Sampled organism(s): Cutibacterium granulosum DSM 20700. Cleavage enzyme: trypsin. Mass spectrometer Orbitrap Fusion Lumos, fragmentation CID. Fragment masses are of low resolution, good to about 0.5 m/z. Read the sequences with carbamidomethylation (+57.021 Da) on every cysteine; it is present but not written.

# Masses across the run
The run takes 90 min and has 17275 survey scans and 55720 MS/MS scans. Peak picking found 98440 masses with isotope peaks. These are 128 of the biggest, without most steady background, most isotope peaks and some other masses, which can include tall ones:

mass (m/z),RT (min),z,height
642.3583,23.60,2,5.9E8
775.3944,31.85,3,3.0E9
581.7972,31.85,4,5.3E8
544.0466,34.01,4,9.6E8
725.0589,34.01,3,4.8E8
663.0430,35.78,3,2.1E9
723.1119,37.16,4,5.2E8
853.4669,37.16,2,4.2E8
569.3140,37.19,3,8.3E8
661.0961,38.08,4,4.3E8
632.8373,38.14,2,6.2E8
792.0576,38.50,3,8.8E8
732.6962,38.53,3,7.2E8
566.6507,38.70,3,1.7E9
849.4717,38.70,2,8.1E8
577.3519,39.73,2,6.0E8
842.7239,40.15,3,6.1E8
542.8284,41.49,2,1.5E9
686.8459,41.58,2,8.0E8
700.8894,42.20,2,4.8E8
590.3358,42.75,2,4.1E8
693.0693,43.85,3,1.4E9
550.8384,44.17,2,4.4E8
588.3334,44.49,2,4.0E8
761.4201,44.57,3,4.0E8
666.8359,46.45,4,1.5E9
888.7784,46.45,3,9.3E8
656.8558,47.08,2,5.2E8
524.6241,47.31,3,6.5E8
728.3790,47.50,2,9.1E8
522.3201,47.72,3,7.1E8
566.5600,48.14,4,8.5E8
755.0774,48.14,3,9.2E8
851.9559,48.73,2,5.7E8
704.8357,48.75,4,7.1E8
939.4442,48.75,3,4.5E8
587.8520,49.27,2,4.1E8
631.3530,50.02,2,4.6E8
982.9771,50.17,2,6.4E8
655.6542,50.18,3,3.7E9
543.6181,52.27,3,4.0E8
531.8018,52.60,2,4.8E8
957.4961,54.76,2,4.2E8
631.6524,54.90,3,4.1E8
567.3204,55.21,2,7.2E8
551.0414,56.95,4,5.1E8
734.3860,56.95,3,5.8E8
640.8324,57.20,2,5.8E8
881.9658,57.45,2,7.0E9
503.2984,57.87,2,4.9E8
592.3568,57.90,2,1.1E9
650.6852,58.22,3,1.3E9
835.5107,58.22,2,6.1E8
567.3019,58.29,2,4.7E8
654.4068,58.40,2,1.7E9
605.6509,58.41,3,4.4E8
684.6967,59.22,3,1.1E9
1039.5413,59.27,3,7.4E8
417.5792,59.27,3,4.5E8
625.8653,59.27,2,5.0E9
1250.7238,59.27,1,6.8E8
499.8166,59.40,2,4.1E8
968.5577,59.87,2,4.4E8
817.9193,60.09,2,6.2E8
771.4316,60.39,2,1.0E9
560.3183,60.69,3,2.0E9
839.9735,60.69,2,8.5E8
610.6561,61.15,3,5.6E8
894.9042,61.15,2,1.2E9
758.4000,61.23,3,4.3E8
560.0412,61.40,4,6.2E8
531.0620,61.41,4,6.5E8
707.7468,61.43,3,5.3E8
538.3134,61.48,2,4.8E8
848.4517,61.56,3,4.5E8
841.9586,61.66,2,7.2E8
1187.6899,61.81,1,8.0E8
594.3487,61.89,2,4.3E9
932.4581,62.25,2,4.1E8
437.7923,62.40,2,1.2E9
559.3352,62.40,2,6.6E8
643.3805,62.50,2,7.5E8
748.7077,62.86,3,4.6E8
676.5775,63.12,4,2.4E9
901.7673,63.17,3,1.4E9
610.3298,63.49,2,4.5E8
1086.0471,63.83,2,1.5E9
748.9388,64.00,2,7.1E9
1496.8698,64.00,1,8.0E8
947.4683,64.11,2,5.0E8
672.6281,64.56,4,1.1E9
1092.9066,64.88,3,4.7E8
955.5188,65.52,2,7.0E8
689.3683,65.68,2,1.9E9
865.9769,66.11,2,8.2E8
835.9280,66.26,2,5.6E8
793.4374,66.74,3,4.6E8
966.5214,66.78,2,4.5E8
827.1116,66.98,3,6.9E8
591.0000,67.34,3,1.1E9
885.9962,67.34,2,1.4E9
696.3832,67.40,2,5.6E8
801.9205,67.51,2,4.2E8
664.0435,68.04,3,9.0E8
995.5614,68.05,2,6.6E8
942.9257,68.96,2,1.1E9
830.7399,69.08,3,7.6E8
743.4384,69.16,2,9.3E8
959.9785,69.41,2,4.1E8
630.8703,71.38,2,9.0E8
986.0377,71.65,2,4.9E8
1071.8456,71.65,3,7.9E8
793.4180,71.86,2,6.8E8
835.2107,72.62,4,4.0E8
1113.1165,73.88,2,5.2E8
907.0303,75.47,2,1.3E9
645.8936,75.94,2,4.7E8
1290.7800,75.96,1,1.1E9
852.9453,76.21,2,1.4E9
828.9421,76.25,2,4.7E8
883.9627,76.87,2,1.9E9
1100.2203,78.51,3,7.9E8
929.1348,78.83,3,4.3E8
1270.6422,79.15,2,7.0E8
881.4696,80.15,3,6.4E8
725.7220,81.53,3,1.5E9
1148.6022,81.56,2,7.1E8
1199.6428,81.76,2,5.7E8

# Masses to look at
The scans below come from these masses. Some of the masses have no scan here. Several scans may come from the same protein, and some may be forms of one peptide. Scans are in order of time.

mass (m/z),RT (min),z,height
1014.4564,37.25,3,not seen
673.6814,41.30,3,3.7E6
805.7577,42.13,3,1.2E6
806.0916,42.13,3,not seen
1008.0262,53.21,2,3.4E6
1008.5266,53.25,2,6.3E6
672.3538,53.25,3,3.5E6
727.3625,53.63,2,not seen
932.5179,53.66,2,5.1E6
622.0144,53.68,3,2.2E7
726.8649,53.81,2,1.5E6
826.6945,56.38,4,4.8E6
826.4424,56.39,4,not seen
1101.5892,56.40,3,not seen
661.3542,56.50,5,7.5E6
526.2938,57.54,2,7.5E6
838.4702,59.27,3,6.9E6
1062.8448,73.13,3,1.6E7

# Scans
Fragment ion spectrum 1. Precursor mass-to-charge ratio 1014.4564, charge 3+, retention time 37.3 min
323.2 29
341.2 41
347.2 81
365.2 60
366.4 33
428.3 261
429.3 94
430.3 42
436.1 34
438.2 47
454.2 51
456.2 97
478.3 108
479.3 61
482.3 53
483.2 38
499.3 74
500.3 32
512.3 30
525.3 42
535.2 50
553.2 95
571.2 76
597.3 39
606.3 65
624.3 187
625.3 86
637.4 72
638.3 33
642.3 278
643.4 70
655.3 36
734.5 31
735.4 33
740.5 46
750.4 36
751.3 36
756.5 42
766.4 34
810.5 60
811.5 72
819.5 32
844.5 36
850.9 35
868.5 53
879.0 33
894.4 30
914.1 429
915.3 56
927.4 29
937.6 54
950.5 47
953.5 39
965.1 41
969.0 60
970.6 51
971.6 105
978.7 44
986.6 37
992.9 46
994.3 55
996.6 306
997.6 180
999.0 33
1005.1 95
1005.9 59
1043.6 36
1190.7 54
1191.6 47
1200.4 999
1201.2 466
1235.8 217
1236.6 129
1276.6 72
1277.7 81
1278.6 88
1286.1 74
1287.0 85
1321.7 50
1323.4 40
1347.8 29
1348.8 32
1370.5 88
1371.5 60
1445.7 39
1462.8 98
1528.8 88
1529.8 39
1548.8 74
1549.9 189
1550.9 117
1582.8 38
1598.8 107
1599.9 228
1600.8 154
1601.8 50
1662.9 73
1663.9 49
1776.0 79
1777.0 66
Top hit: no peptide assigned

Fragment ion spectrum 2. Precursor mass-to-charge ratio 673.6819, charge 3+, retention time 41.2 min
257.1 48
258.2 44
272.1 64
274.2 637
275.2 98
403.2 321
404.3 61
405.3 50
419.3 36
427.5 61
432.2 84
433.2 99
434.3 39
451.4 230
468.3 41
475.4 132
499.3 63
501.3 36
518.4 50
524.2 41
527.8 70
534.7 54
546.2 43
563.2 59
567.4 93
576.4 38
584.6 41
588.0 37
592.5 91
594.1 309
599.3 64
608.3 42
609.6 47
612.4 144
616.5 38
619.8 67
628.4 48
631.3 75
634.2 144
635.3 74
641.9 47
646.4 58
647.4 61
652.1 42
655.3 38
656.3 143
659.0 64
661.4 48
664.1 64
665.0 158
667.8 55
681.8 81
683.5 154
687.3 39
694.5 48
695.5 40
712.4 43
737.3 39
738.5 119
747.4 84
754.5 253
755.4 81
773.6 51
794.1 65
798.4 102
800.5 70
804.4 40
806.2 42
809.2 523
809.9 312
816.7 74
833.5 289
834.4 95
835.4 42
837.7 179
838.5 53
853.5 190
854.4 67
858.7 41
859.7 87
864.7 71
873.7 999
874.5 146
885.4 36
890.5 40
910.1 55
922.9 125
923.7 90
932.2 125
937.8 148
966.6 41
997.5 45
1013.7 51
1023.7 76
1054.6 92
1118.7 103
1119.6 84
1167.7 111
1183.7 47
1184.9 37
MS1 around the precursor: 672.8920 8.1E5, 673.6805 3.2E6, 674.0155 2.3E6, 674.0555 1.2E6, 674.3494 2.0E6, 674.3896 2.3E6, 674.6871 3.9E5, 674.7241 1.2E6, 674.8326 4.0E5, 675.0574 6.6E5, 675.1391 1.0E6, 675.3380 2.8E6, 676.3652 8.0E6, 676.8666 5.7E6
Top hit: RFEITGEGVENRLDEVR, probability 0.99
Protein: Multifunctional fusion protein (purS, A0A9X5LUQ0)
Identified fragments: y2+ (274.2), y3+ (403.2), y3+ iso1 (404.3), b3+ (433.2), b3+ iso1 (434.3), y7++ (451.4), b4+ (546.2), y10++ (594.1), y5+ (631.3), b5+ (647.4), y14++ (794.1), b14++ (809.2), b7+ (833.5), b7+ iso1 (834.4), b15++ (873.7), b8+ (890.5), b16++ or y16-H2O++ (922.9), y16++ (932.2), b10+ (1118.7), b10+ iso1 (1119.6)

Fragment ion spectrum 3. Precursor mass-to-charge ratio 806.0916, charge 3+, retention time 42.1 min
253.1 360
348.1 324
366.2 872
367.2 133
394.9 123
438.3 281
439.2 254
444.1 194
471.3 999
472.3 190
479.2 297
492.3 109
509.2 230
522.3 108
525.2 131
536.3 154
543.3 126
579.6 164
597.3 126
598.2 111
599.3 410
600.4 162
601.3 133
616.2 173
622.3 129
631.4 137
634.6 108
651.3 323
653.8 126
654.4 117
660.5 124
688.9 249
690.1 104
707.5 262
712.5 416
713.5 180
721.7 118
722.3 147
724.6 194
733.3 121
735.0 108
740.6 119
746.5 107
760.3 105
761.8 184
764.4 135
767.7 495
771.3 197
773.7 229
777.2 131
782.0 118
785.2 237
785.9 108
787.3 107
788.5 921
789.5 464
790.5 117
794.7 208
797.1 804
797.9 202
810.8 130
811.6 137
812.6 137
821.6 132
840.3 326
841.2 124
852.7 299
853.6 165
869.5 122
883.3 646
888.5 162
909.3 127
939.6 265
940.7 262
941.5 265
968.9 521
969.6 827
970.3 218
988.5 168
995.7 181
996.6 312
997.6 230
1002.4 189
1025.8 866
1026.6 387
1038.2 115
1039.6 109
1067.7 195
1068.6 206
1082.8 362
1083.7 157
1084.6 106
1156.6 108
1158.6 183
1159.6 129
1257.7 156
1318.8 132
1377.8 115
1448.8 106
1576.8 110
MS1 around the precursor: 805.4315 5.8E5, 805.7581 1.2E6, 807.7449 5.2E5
Top hit: DHLLGDHVDGVFAAQQIKPQAR via the M+1 peak, probability 0.99
Protein: Endonuclease NucS (nucS, U1GIK2)
Identified fragments: b2+ (253.1), b3+ (366.2), b3+ iso1 (367.2), b7++ (394.9), y4+ (471.3), y4+ iso1 (472.3), b4+ (479.2), b5+ (536.3), y5+ (599.3), y5+ iso1 (600.4), b6+ (651.3), b13++ (688.9), y13++ (707.5), y6+ (712.5), y6+ iso1 (713.5), b14++ (724.6), y21+++ (767.7), b15++ or b7+ (788.5), y7+ (840.3), y7+ iso1 (841.2), b16++ (852.7), y16++ (883.3), y18++ (968.9), b9+ (1002.4), y19++ (1025.8), y9+ (1039.6), b11+ (1158.6), b11+ iso1 (1159.6), y11+ (1257.7)

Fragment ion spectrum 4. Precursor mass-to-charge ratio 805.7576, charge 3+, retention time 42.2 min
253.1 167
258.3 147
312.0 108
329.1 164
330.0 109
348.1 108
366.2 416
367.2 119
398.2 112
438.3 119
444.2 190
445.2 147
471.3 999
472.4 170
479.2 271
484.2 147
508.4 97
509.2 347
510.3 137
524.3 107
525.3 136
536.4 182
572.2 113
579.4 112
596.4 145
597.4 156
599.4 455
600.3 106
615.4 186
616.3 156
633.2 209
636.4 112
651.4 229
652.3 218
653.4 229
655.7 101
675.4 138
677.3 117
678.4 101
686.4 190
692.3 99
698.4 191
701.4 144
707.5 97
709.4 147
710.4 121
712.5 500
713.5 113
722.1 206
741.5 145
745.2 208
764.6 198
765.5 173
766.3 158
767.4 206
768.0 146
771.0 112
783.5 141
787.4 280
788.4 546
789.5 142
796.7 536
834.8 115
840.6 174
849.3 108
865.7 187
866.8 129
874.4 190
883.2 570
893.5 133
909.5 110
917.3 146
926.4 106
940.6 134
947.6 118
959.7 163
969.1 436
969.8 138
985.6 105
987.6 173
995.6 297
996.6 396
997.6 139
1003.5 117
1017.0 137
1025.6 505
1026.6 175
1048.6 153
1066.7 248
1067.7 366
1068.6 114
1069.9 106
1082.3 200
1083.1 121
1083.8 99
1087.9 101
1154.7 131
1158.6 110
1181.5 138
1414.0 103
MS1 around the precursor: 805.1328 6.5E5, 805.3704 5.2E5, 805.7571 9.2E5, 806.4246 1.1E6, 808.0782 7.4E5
Top hit: DHLLGDHVDGVFAAQQIKPQAR, probability 0.99
Protein: Endonuclease NucS (nucS, U1GIK2)
Identified fragments: b2+ (253.1), b3+ (366.2), b3+ iso1 (367.2), b8++ (444.2), y4+ (471.3), y4+ iso1 (472.4), b4+ (479.2), b5+ (536.4), y5+ (599.4), y5+ iso1 (600.3), b6+ (651.4), b12++ (653.4), y13++ (707.5), y6+ (712.5), y6+ iso1 (713.5), b7+ or b15++ (788.4), y7+ (840.6), y16++ (883.2), y17++ (940.6), y18++ (969.1), y19++ (1025.6), y20++ (1082.3), b11+ (1158.6)

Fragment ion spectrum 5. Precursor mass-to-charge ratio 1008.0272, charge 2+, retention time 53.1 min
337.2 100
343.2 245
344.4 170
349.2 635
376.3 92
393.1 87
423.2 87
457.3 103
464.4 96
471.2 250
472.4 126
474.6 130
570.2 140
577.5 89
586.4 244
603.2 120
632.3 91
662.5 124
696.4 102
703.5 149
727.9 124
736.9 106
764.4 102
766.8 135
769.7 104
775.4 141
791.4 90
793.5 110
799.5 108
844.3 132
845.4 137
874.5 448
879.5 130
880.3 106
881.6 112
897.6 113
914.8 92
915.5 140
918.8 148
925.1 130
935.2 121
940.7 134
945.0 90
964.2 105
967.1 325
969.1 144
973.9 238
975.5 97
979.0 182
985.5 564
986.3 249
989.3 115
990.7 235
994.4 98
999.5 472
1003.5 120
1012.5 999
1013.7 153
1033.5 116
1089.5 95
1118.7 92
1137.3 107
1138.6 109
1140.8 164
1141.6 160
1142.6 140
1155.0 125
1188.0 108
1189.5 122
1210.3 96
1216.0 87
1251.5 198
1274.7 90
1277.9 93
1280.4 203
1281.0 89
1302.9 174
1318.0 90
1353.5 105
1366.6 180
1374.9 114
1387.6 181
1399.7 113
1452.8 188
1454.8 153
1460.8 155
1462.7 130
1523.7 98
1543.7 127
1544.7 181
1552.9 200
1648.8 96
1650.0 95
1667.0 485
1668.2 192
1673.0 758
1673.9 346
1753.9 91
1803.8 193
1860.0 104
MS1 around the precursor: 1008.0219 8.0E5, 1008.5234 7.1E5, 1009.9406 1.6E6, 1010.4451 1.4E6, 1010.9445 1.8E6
Top hit: RADGTIVLADEVLTPDSSR, probability 0.99
Protein: Multifunctional fusion protein (purS, A0A9X5LUQ0)
Identified fragments: b3+ (343.2), y3+ (349.2), a6+ or y11-H2O++ (586.4), y6+ (662.5), b7-NH3+ (696.4), y7+ (775.4), y8+ (874.5), b9-H2O+ (879.5), b9+ (897.6), p-H2O++ (999.5), y9+ (1003.5), b10+ (1012.5), y10+ (1118.7), y11+ (1189.5), b14+ (1454.8), b16+ (1667.0), y16+ (1673.0), y16+ iso1 (1673.9), b17+ (1753.9)

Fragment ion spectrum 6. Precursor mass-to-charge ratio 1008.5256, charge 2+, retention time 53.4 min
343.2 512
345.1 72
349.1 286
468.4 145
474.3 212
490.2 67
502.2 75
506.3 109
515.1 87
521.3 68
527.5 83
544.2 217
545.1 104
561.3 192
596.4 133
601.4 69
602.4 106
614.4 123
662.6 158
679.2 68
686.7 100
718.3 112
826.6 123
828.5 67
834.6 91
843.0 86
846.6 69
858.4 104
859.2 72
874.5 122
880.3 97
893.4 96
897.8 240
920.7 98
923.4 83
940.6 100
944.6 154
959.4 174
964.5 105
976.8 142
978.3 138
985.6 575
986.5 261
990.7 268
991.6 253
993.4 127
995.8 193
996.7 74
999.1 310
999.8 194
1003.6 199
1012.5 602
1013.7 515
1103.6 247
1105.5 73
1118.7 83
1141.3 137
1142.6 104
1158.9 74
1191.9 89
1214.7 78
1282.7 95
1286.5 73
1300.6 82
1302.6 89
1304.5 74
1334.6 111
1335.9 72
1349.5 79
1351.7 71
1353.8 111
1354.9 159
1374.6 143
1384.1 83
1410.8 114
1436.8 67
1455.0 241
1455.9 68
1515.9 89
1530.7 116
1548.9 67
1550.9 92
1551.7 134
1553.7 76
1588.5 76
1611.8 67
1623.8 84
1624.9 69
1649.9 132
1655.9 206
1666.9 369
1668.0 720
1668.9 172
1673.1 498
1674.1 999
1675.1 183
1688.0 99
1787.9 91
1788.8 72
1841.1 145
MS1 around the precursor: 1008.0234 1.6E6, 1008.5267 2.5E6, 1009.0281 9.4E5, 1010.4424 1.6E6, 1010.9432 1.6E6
Top hit: RADGTIVLADEVLTPDSSR via the M+1 peak, probability 0.99
Protein: Multifunctional fusion protein (purS, A0A9X5LUQ0)
Identified fragments: b3+ (343.2), y3+ (349.1), y9++ (502.2), y5-NH3+ (544.2), y5-NH3+ iso1 (545.1), y5+ (561.3), b6-H2O+ (596.4), b6+ (614.4), y6+ (662.6), b8+ (826.6), y8+ (874.5), b9+ (897.8), p-H2O++ (999.1), y9+ (1003.6), b10+ (1012.5), y10+ (1118.7), y12+ (1302.6), b13-H2O+ (1335.9), b13+ (1353.8), b14-H2O+ (1436.8), b14+ (1455.0), b14+ iso1 (1455.9), b15+ (1551.7), b16-NH3+ (1649.9), y16-NH3+ (1655.9), b16+ (1666.9), y16+ (1673.1), y17+ (1787.9), y17+ iso1 (1788.8), b18+ (1841.1)

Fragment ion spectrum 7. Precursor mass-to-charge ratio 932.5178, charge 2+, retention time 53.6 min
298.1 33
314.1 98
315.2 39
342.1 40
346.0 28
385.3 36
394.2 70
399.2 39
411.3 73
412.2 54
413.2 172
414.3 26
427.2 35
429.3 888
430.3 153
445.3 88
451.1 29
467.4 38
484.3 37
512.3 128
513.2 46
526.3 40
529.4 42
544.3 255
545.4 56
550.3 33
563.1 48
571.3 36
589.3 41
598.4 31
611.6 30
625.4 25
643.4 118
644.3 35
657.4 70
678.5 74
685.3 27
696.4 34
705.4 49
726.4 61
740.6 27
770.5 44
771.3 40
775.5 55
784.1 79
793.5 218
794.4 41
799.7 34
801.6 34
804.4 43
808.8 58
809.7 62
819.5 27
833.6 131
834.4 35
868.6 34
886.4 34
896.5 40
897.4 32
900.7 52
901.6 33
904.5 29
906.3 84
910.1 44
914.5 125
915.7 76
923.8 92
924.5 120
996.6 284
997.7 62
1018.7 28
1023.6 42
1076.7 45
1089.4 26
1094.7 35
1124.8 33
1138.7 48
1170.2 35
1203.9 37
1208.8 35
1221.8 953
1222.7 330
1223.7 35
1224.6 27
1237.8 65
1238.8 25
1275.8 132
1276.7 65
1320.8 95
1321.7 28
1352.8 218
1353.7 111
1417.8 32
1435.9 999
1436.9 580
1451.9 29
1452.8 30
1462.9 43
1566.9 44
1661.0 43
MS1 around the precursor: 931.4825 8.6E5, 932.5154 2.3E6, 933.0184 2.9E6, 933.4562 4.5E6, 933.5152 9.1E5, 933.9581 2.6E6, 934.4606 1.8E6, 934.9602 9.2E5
Top hit: VVVDVMPKPEILDPQGK, probability 0.99
Protein: Multifunctional fusion protein (purS, A0A9X5LUQ0)
Identified fragments: y3-H2O+ (314.1), a4+ (385.3), y4-H2O+ (411.3), b4+ (413.2), b4+ iso1 (414.3), y4+ (429.3), y4+ iso1 (430.3), a5+ (484.3), b5+ (512.3), b5+ iso1 (513.2), y5-H2O+ (526.3), y5+ (544.3), y5+ iso1 (545.4), b6-H2O+ (625.4), b6+ (643.4), b6+ iso1 (644.3), y6+ (657.4), b7+ (740.6), y7+ (770.5), y15++ (833.6), b8+ (868.6), p-H2O++ (923.8), p-NH3++ (924.5), y9+ (996.6), y9+ iso1 (997.7), b10+ (1094.7), y10+ (1124.8), y11+ (1221.8), y11+ iso1 (1222.7), b12+ (1320.8), b12+ iso1 (1321.7), y12+ (1352.8), y12+ iso1 (1353.7), b13-H2O+ (1417.8), b13+ (1435.9), b13+ iso1 (1436.9), y13+ (1451.9), y13+ iso1 (1452.8), y14+ (1566.9), b15+ (1661.0)

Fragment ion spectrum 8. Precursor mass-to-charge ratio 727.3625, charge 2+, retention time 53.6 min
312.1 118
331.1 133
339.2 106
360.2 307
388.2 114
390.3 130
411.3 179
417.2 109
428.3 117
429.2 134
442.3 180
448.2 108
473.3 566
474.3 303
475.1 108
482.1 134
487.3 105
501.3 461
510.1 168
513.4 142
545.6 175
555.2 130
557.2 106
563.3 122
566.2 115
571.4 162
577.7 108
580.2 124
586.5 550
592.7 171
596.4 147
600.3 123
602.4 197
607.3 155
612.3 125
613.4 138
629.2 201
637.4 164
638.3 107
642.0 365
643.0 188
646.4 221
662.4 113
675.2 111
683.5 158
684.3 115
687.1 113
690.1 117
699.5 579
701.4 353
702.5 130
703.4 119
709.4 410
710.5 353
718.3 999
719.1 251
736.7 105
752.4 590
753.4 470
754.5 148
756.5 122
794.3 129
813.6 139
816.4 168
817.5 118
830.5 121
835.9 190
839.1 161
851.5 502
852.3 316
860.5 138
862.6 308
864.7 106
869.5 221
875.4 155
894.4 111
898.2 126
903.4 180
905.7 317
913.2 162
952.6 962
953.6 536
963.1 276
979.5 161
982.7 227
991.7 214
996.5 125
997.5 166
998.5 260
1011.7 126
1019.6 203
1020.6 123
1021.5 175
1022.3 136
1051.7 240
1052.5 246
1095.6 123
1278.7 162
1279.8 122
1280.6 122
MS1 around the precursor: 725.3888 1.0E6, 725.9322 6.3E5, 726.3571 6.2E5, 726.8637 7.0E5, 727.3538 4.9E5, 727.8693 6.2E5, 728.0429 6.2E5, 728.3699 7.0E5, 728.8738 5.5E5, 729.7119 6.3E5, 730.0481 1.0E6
Top hit: GIACVTVDYDALR via the M+1 peak, probability 0.99
Protein: Endonuclease NucS (nucS, U1GIK2)
Identified fragments: a5+ (473.3), b5+ (501.3), b6+ (602.4), y5+ (637.4), y11++ (642.0), b7+ (701.4), b7+ iso1 (702.5), p-H2O++ (718.3), y6+ (752.4), b8+ (816.4), y7+ (851.5), y7+ iso1 (852.3), y8+ (952.6), y8+ iso1 (953.6), b9+ (979.5), y9+ (1051.7), b12+ (1278.7), b12+ iso1 (1279.8)

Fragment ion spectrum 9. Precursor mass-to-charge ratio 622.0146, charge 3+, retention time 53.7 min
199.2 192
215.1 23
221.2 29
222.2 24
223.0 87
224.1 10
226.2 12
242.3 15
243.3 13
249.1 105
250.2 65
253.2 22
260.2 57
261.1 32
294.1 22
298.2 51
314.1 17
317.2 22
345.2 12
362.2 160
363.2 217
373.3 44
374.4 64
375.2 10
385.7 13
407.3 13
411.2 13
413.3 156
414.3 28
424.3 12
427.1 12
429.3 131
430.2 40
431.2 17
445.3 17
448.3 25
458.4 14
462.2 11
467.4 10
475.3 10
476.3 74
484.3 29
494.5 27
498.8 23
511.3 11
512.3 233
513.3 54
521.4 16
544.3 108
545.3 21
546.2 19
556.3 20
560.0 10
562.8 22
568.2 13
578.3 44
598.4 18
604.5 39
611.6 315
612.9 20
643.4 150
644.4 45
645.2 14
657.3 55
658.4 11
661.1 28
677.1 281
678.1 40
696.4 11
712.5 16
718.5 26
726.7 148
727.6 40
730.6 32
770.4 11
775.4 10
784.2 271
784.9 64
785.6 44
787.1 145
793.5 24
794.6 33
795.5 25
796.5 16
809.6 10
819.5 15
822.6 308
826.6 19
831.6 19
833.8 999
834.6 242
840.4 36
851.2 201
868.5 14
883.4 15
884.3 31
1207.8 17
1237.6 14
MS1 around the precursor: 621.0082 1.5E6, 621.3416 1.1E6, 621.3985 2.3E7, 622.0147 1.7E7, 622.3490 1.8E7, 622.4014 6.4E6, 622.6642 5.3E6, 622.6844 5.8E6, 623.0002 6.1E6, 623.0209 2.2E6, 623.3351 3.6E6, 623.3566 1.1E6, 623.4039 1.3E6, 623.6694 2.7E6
The same neutral mass as scan 7, in a different charge state and at about the same time. Recurring here: that scan's b4+, b5+, b6+, y4+, y5+, y6+ and y15++.
Top hit: VVVDVMPKPEILDPQGK, probability 0.99
Protein: Multifunctional fusion protein (purS, A0A9X5LUQ0)
Identified fragments: b2+ (199.2), y4++ (215.1), b3+ (298.2), b4+ (413.3), b4+ iso1 (414.3), y4+ (429.3), y4+ iso1 (430.2), y9++ (498.8), b5+ (512.3), b5+ iso1 (513.3), y5+ (544.3), y5+ iso1 (545.3), y10++ (562.8), b11++ (604.5), y11++ (611.6), b6+ (643.4), b6+ iso1 (644.4), y6+ (657.3), y6+ iso1 (658.4), b12++ (661.1), y12++ (677.1), b13++ (718.5), y13++ (726.7), y14++ (784.2), y15++ (833.8)

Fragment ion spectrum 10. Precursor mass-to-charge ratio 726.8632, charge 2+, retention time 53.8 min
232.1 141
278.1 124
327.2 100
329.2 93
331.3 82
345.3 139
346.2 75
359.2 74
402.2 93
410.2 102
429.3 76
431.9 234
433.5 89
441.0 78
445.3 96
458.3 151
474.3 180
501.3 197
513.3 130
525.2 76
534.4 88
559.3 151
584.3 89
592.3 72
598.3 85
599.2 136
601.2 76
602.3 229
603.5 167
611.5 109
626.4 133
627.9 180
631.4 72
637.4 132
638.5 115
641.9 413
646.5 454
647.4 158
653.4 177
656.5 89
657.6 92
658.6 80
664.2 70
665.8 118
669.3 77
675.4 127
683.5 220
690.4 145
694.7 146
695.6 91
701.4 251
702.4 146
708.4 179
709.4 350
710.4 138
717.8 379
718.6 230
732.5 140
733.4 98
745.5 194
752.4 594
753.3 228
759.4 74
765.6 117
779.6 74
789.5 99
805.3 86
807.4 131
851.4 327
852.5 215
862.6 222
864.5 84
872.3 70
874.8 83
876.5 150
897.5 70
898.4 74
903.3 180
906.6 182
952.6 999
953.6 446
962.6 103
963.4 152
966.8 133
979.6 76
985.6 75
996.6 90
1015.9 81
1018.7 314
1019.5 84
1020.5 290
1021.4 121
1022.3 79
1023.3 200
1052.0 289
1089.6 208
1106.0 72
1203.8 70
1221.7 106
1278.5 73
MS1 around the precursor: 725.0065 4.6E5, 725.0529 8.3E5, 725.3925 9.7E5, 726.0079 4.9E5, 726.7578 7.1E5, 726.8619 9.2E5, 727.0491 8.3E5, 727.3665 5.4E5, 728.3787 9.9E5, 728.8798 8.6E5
Top hit: GIACVTVDYDALR, probability 0.99
Protein: Endonuclease NucS (nucS, U1GIK2)
Identified fragments: y3+ (359.2), b4+ (402.2), y4+ (474.3), b5+ (501.3), b6-H2O+ (584.3), b6+ (602.3), y5+ (637.4), y11++ (641.9), b7-H2O+ (683.5), b7+ (701.4), b7+ iso1 (702.4), p-H2O++ (717.8), y6+ (752.4), y6+ iso1 (753.3), y7+ (851.4), y7+ iso1 (852.5), y8+ (952.6), y8+ iso1 (953.6), b9+ (979.6), b12+ (1278.5)

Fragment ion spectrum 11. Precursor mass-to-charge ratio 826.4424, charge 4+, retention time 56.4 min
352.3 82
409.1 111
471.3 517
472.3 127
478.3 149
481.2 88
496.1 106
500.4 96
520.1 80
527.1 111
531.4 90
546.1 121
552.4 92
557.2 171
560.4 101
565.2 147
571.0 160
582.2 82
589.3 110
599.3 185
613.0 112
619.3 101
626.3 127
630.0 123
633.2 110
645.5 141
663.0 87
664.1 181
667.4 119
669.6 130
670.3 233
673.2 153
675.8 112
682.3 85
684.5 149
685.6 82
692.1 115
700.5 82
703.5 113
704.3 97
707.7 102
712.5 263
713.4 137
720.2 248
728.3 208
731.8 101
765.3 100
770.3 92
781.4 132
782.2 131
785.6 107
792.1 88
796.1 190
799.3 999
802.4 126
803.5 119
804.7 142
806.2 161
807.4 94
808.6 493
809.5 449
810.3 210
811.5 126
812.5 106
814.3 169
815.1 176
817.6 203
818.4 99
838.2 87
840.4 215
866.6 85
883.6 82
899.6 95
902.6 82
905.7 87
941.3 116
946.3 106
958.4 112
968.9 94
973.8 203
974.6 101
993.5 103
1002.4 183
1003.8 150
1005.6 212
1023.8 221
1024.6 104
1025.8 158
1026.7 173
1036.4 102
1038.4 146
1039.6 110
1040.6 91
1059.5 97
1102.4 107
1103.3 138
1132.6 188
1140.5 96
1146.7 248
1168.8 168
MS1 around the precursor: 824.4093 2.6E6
Compared with scan 4, the neutral mass is about 887.49 Da heavier. Recurring here: that scan's y4+, y5+, y7+ and y19++. Moved by the same mass: that scan's b2+ to 1140.5 (b9+ here).
Top hit: YLDLLNRDHLLGDHVDGVFAAQQIKPQAR, probability 0.99
Protein: Endonuclease NucS (nucS, U1GIK2)
Identified fragments: y4+ (471.3), y4+ iso1 (472.3), y5+ (599.3), y6+ or b12++ (712.5), y7+ (840.4), b18++ (1023.8), y19++ (1025.8), b20++ (1132.6), b9+ (1140.5)

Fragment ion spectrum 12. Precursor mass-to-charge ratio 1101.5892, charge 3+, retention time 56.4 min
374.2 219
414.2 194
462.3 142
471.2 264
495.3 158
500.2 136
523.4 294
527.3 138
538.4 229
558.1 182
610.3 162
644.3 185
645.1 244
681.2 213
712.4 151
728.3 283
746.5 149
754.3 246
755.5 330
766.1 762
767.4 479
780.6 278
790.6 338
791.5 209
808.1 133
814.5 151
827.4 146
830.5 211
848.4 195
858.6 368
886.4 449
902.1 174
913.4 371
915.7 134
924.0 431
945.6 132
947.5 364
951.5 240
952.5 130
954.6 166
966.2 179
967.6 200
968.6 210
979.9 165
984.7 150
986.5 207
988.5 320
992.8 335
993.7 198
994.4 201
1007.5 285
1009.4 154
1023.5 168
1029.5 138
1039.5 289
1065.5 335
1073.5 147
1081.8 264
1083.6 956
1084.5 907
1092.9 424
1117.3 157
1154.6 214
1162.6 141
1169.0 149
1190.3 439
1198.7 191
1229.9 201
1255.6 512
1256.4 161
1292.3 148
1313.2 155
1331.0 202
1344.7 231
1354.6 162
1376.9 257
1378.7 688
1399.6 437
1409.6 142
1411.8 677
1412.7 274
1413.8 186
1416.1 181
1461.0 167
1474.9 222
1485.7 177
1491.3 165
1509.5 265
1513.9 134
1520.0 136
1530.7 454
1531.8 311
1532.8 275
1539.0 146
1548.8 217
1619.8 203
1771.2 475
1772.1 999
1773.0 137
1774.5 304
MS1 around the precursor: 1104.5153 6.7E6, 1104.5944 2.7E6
Relative to scan 4, the neutral mass is about 887.49 Da heavier. Recurring here: scan 4's y4+ and y6+. Moved by the same mass: scan 4's b6+ to 1539.0 (b13+ here).
Top hit: YLDLLNRDHLLGDHVDGVFAAQQIKPQAR, probability 0.90
Protein: Endonuclease NucS (nucS, U1GIK2)
Identified fragments: y3+ (374.2), y4+ (471.2), y6+ (712.4), b20+++ (755.5), y15++ (814.5), b16++ (945.6), y8-NH3+ (951.5), y8-NH3+ iso1 (952.5), y8+ (968.6), b8-NH3+ (986.5), b18++ (1023.5), y9+ (1039.5), y25++ (1399.6), y27++ (1513.9), b13+ (1539.0)

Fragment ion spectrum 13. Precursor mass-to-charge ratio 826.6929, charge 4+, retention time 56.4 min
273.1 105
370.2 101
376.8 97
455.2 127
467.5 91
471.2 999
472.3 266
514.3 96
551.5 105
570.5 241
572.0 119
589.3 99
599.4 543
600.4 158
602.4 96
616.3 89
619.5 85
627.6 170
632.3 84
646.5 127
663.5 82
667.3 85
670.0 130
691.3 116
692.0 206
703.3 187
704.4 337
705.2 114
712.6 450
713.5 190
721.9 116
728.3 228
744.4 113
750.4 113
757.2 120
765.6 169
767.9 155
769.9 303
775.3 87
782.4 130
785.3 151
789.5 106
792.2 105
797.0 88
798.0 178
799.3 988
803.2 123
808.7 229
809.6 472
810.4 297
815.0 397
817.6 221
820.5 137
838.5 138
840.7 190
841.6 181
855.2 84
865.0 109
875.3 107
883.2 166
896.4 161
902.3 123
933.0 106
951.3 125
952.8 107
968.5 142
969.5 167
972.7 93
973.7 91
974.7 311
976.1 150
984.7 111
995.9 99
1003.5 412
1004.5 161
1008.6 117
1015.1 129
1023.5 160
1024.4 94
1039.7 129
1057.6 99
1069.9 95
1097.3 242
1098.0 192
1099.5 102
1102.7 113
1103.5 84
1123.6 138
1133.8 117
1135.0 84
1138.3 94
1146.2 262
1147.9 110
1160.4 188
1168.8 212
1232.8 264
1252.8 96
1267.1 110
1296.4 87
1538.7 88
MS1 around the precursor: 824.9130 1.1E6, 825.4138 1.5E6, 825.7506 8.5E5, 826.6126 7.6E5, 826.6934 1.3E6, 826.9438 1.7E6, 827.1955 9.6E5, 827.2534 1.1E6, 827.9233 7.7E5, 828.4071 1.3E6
Top hit: YLDLLNRDHLLGDHVDGVFAAQQIKPQAR via the M+1 peak, probability 0.70
Protein: Endonuclease NucS (nucS, U1GIK2), if the peptide is right
Identified fragments: y4+ (471.2), y4+ iso1 (472.3), y5+ (599.4), b10++ or y17+++ (627.6), y6+ (712.6), y6+ iso1 (713.5), b13++ (769.9), b14++ (838.5), y7+ (840.7), y16++ (883.2), y8+ (968.5), b8+ (1003.5), b8+ iso1 (1004.5), b18++ (1023.5), y9+ (1039.7), b19++ (1097.3), b9-NH3+ or b20-H2O++ (1123.6), b23++ (1296.4), b13+ (1538.7)

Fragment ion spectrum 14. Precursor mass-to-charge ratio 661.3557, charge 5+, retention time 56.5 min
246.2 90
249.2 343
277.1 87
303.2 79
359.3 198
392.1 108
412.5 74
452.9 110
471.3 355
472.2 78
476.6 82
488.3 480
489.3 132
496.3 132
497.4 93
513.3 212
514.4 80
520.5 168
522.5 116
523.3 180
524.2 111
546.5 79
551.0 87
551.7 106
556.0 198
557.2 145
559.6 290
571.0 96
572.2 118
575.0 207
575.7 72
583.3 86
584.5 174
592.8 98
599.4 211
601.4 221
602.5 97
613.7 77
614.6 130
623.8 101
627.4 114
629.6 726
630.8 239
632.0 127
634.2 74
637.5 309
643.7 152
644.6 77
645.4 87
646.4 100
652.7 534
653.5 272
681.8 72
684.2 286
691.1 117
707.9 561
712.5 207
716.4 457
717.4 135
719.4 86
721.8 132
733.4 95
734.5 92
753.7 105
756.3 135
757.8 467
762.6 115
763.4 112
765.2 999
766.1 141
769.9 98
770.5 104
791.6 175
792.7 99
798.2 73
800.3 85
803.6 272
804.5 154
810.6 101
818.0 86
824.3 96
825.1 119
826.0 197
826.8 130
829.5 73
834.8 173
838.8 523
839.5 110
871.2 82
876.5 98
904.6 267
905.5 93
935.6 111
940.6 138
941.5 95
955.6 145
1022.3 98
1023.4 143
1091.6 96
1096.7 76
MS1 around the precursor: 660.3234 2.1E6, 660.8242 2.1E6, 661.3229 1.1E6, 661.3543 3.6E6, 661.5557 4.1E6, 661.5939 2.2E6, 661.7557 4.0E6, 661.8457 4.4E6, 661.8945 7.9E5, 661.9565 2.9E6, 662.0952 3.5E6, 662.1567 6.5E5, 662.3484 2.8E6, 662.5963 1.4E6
Same neutral mass as scan 11, at another charge and at about the same time. Shared peaks include scan 11's b18++, y4+ and y5+.
Top hit: YLDLLNRDHLLGDHVDGVFAAQQIKPQAR, probability 0.99
Protein: Endonuclease NucS (nucS, U1GIK2)
Identified fragments: y2+ (246.2), a2+ (249.2), b2+ (277.1), b3+ (392.1), y4+ (471.3), y4+ iso1 (472.2), b9++ (571.0), y5+ (599.4), b10++ or y17+++ (627.4), y11++ (629.6), b11++ or y19+++ (684.2), y6+ (712.5), y14++ (765.2), b14-H2O++ (829.5), b14++ (838.8), y17++ (940.6), b18++ (1023.4)

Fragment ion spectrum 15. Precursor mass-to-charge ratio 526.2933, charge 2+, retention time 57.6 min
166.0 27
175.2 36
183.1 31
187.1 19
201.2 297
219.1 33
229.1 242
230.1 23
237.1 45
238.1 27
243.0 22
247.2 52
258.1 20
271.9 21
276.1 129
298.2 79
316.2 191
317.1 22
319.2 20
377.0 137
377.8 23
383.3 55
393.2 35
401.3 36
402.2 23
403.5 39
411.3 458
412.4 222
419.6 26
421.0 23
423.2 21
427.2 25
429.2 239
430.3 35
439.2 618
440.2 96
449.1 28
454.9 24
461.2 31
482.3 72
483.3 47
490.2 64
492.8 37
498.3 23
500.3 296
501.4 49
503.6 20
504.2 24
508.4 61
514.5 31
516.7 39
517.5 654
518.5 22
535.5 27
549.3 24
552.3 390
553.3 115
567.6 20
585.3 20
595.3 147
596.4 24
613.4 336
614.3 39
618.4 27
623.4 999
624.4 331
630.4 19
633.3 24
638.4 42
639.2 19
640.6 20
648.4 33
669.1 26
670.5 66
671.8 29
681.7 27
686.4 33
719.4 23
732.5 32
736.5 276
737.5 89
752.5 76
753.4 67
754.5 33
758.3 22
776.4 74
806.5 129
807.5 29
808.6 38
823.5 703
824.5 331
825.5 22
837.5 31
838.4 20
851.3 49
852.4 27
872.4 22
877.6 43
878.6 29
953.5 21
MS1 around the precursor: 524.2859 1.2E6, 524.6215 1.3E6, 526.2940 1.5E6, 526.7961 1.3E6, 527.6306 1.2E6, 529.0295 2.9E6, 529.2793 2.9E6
Top hit: DLSIAIYTR, probability 0.99
Protein: Multifunctional fusion protein (purS, A0A9X5LUQ0)
Identified fragments: y1+ (175.2), a2+ (201.2), b2+ (229.1), y2-H2O+ (258.1), y2+ (276.1), b3-H2O+ (298.2), b3+ (316.2), b4-H2O+ (411.3), b4+ (429.2), b4+ iso1 (430.3), y3+ (439.2), y3+ iso1 (440.2), b5-H2O+ (482.3), b5+ (500.3), b5+ iso1 (501.4), p-H2O++ (517.5), y4+ (552.3), y4+ iso1 (553.3), b6-H2O+ (595.3), b6-H2O+ iso1 (596.4), b6+ (613.4), b6+ iso1 (614.3), y5+ (623.4), y5+ iso1 (624.4), y6-NH3+ (719.4), y6+ (736.5), y6+ iso1 (737.5), b7+ (776.4), y7-NH3+ (806.5), y7-NH3+ iso1 (807.5), y7+ (823.5), y7+ iso1 (824.5), b8+ (877.6), b8+ iso1 (878.6)

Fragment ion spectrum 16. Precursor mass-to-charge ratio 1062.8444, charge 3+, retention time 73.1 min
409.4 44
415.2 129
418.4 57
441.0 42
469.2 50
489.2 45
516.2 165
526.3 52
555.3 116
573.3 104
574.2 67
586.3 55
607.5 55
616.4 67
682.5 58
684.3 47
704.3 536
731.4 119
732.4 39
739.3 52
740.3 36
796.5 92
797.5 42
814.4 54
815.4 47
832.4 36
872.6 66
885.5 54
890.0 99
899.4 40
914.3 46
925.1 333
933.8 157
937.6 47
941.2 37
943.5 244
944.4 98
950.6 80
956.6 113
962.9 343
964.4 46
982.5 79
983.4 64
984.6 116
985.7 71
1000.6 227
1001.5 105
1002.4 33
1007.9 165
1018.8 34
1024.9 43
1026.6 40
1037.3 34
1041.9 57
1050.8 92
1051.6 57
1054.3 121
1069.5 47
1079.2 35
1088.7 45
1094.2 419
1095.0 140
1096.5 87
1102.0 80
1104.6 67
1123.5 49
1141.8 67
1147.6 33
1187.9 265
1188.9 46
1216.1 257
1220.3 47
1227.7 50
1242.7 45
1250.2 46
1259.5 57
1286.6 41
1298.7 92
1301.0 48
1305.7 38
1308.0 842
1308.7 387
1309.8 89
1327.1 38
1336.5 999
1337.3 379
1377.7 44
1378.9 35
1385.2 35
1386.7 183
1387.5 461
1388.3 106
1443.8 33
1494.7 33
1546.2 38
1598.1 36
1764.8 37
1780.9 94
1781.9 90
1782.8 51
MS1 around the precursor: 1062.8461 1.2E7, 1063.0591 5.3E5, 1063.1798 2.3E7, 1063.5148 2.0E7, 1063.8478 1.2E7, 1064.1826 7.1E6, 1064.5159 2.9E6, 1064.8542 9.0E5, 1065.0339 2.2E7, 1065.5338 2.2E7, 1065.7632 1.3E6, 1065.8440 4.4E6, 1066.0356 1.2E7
Top hit: DWLTGPSGWSSFSDQEPPRLPDDVVAATR, probability 0.99
Protein: Multifunctional fusion protein (purS, A0A9X5LUQ0)
Identified fragments: b3+ (415.2), y4+ (418.4), b4+ (516.2), b5-H2O+ (555.3), b5+ (573.3), y6+ (616.4), y13++ (704.3), y7+ (731.4), y7+ iso1 (732.4), b7-H2O+ (739.3), b8-H2O+ (796.5), b8-H2O+ iso1 (797.5), b8+ (814.4), y15++ (832.4), y16++ (890.0), y26+++ (925.1), y17++ (933.8), y9+ (943.5), y9+ iso1 (944.4), y27+++ (962.9), b9-H2O+ (982.5), b9+ (1000.6), b9+ iso1 (1001.5), y19++ (1050.8), b10-H2O+ (1069.5), y20++ (1094.2), y24-H2O++ (1298.7), y24++ (1308.0), y25++ (1336.5), b25++ (1385.2), y26++ (1386.7)

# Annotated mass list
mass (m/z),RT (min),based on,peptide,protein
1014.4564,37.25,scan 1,unassigned,-
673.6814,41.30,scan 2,RFEITGEGVENRLDEVR,purS
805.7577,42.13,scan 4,DHLLGDHVDGVFAAQQIKPQAR,nucS
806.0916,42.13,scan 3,DHLLGDHVDGVFAAQQIKPQAR via the M+1 peak,nucS
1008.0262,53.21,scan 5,RADGTIVLADEVLTPDSSR,purS
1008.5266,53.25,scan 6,RADGTIVLADEVLTPDSSR via the M+1 peak,purS
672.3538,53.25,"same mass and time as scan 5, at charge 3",RADGTIVLADEVLTPDSSR,purS
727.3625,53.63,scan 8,GIACVTVDYDALR via the M+1 peak,nucS
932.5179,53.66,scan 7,VVVDVMPKPEILDPQGK,purS
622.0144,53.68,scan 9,VVVDVMPKPEILDPQGK,purS
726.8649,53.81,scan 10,GIACVTVDYDALR,nucS
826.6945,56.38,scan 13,YLDLLNRDHLLGDHVDGVFAAQQIKPQAR via the M+1 peak (uncertain),"nucS, if the peptide is right"
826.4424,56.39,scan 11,YLDLLNRDHLLGDHVDGVFAAQQIKPQAR,nucS
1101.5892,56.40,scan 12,YLDLLNRDHLLGDHVDGVFAAQQIKPQAR,nucS
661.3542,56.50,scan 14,YLDLLNRDHLLGDHVDGVFAAQQIKPQAR,nucS
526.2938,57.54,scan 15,DLSIAIYTR,purS
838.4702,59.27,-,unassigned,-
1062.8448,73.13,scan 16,DWLTGPSGWSSFSDQEPPRLPDDVVAATR,purS

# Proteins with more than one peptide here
- Scans 2, 5, 6, 7, 9, 15 and 16: 5 peptides of Multifunctional fusion protein (purS, A0A9X5LUQ0). These scans cover residues 175-183, 205-223, 246-274, 326-342 and 363-379 of its 400 residues.
- Scans 3, 4, 8, 10, 11, 12 and 14: 3 peptides of Endonuclease NucS (nucS, U1GIK2). These scans cover residues 202-230 and 237-249 of its 259 residues. Scan 13 may belong here too.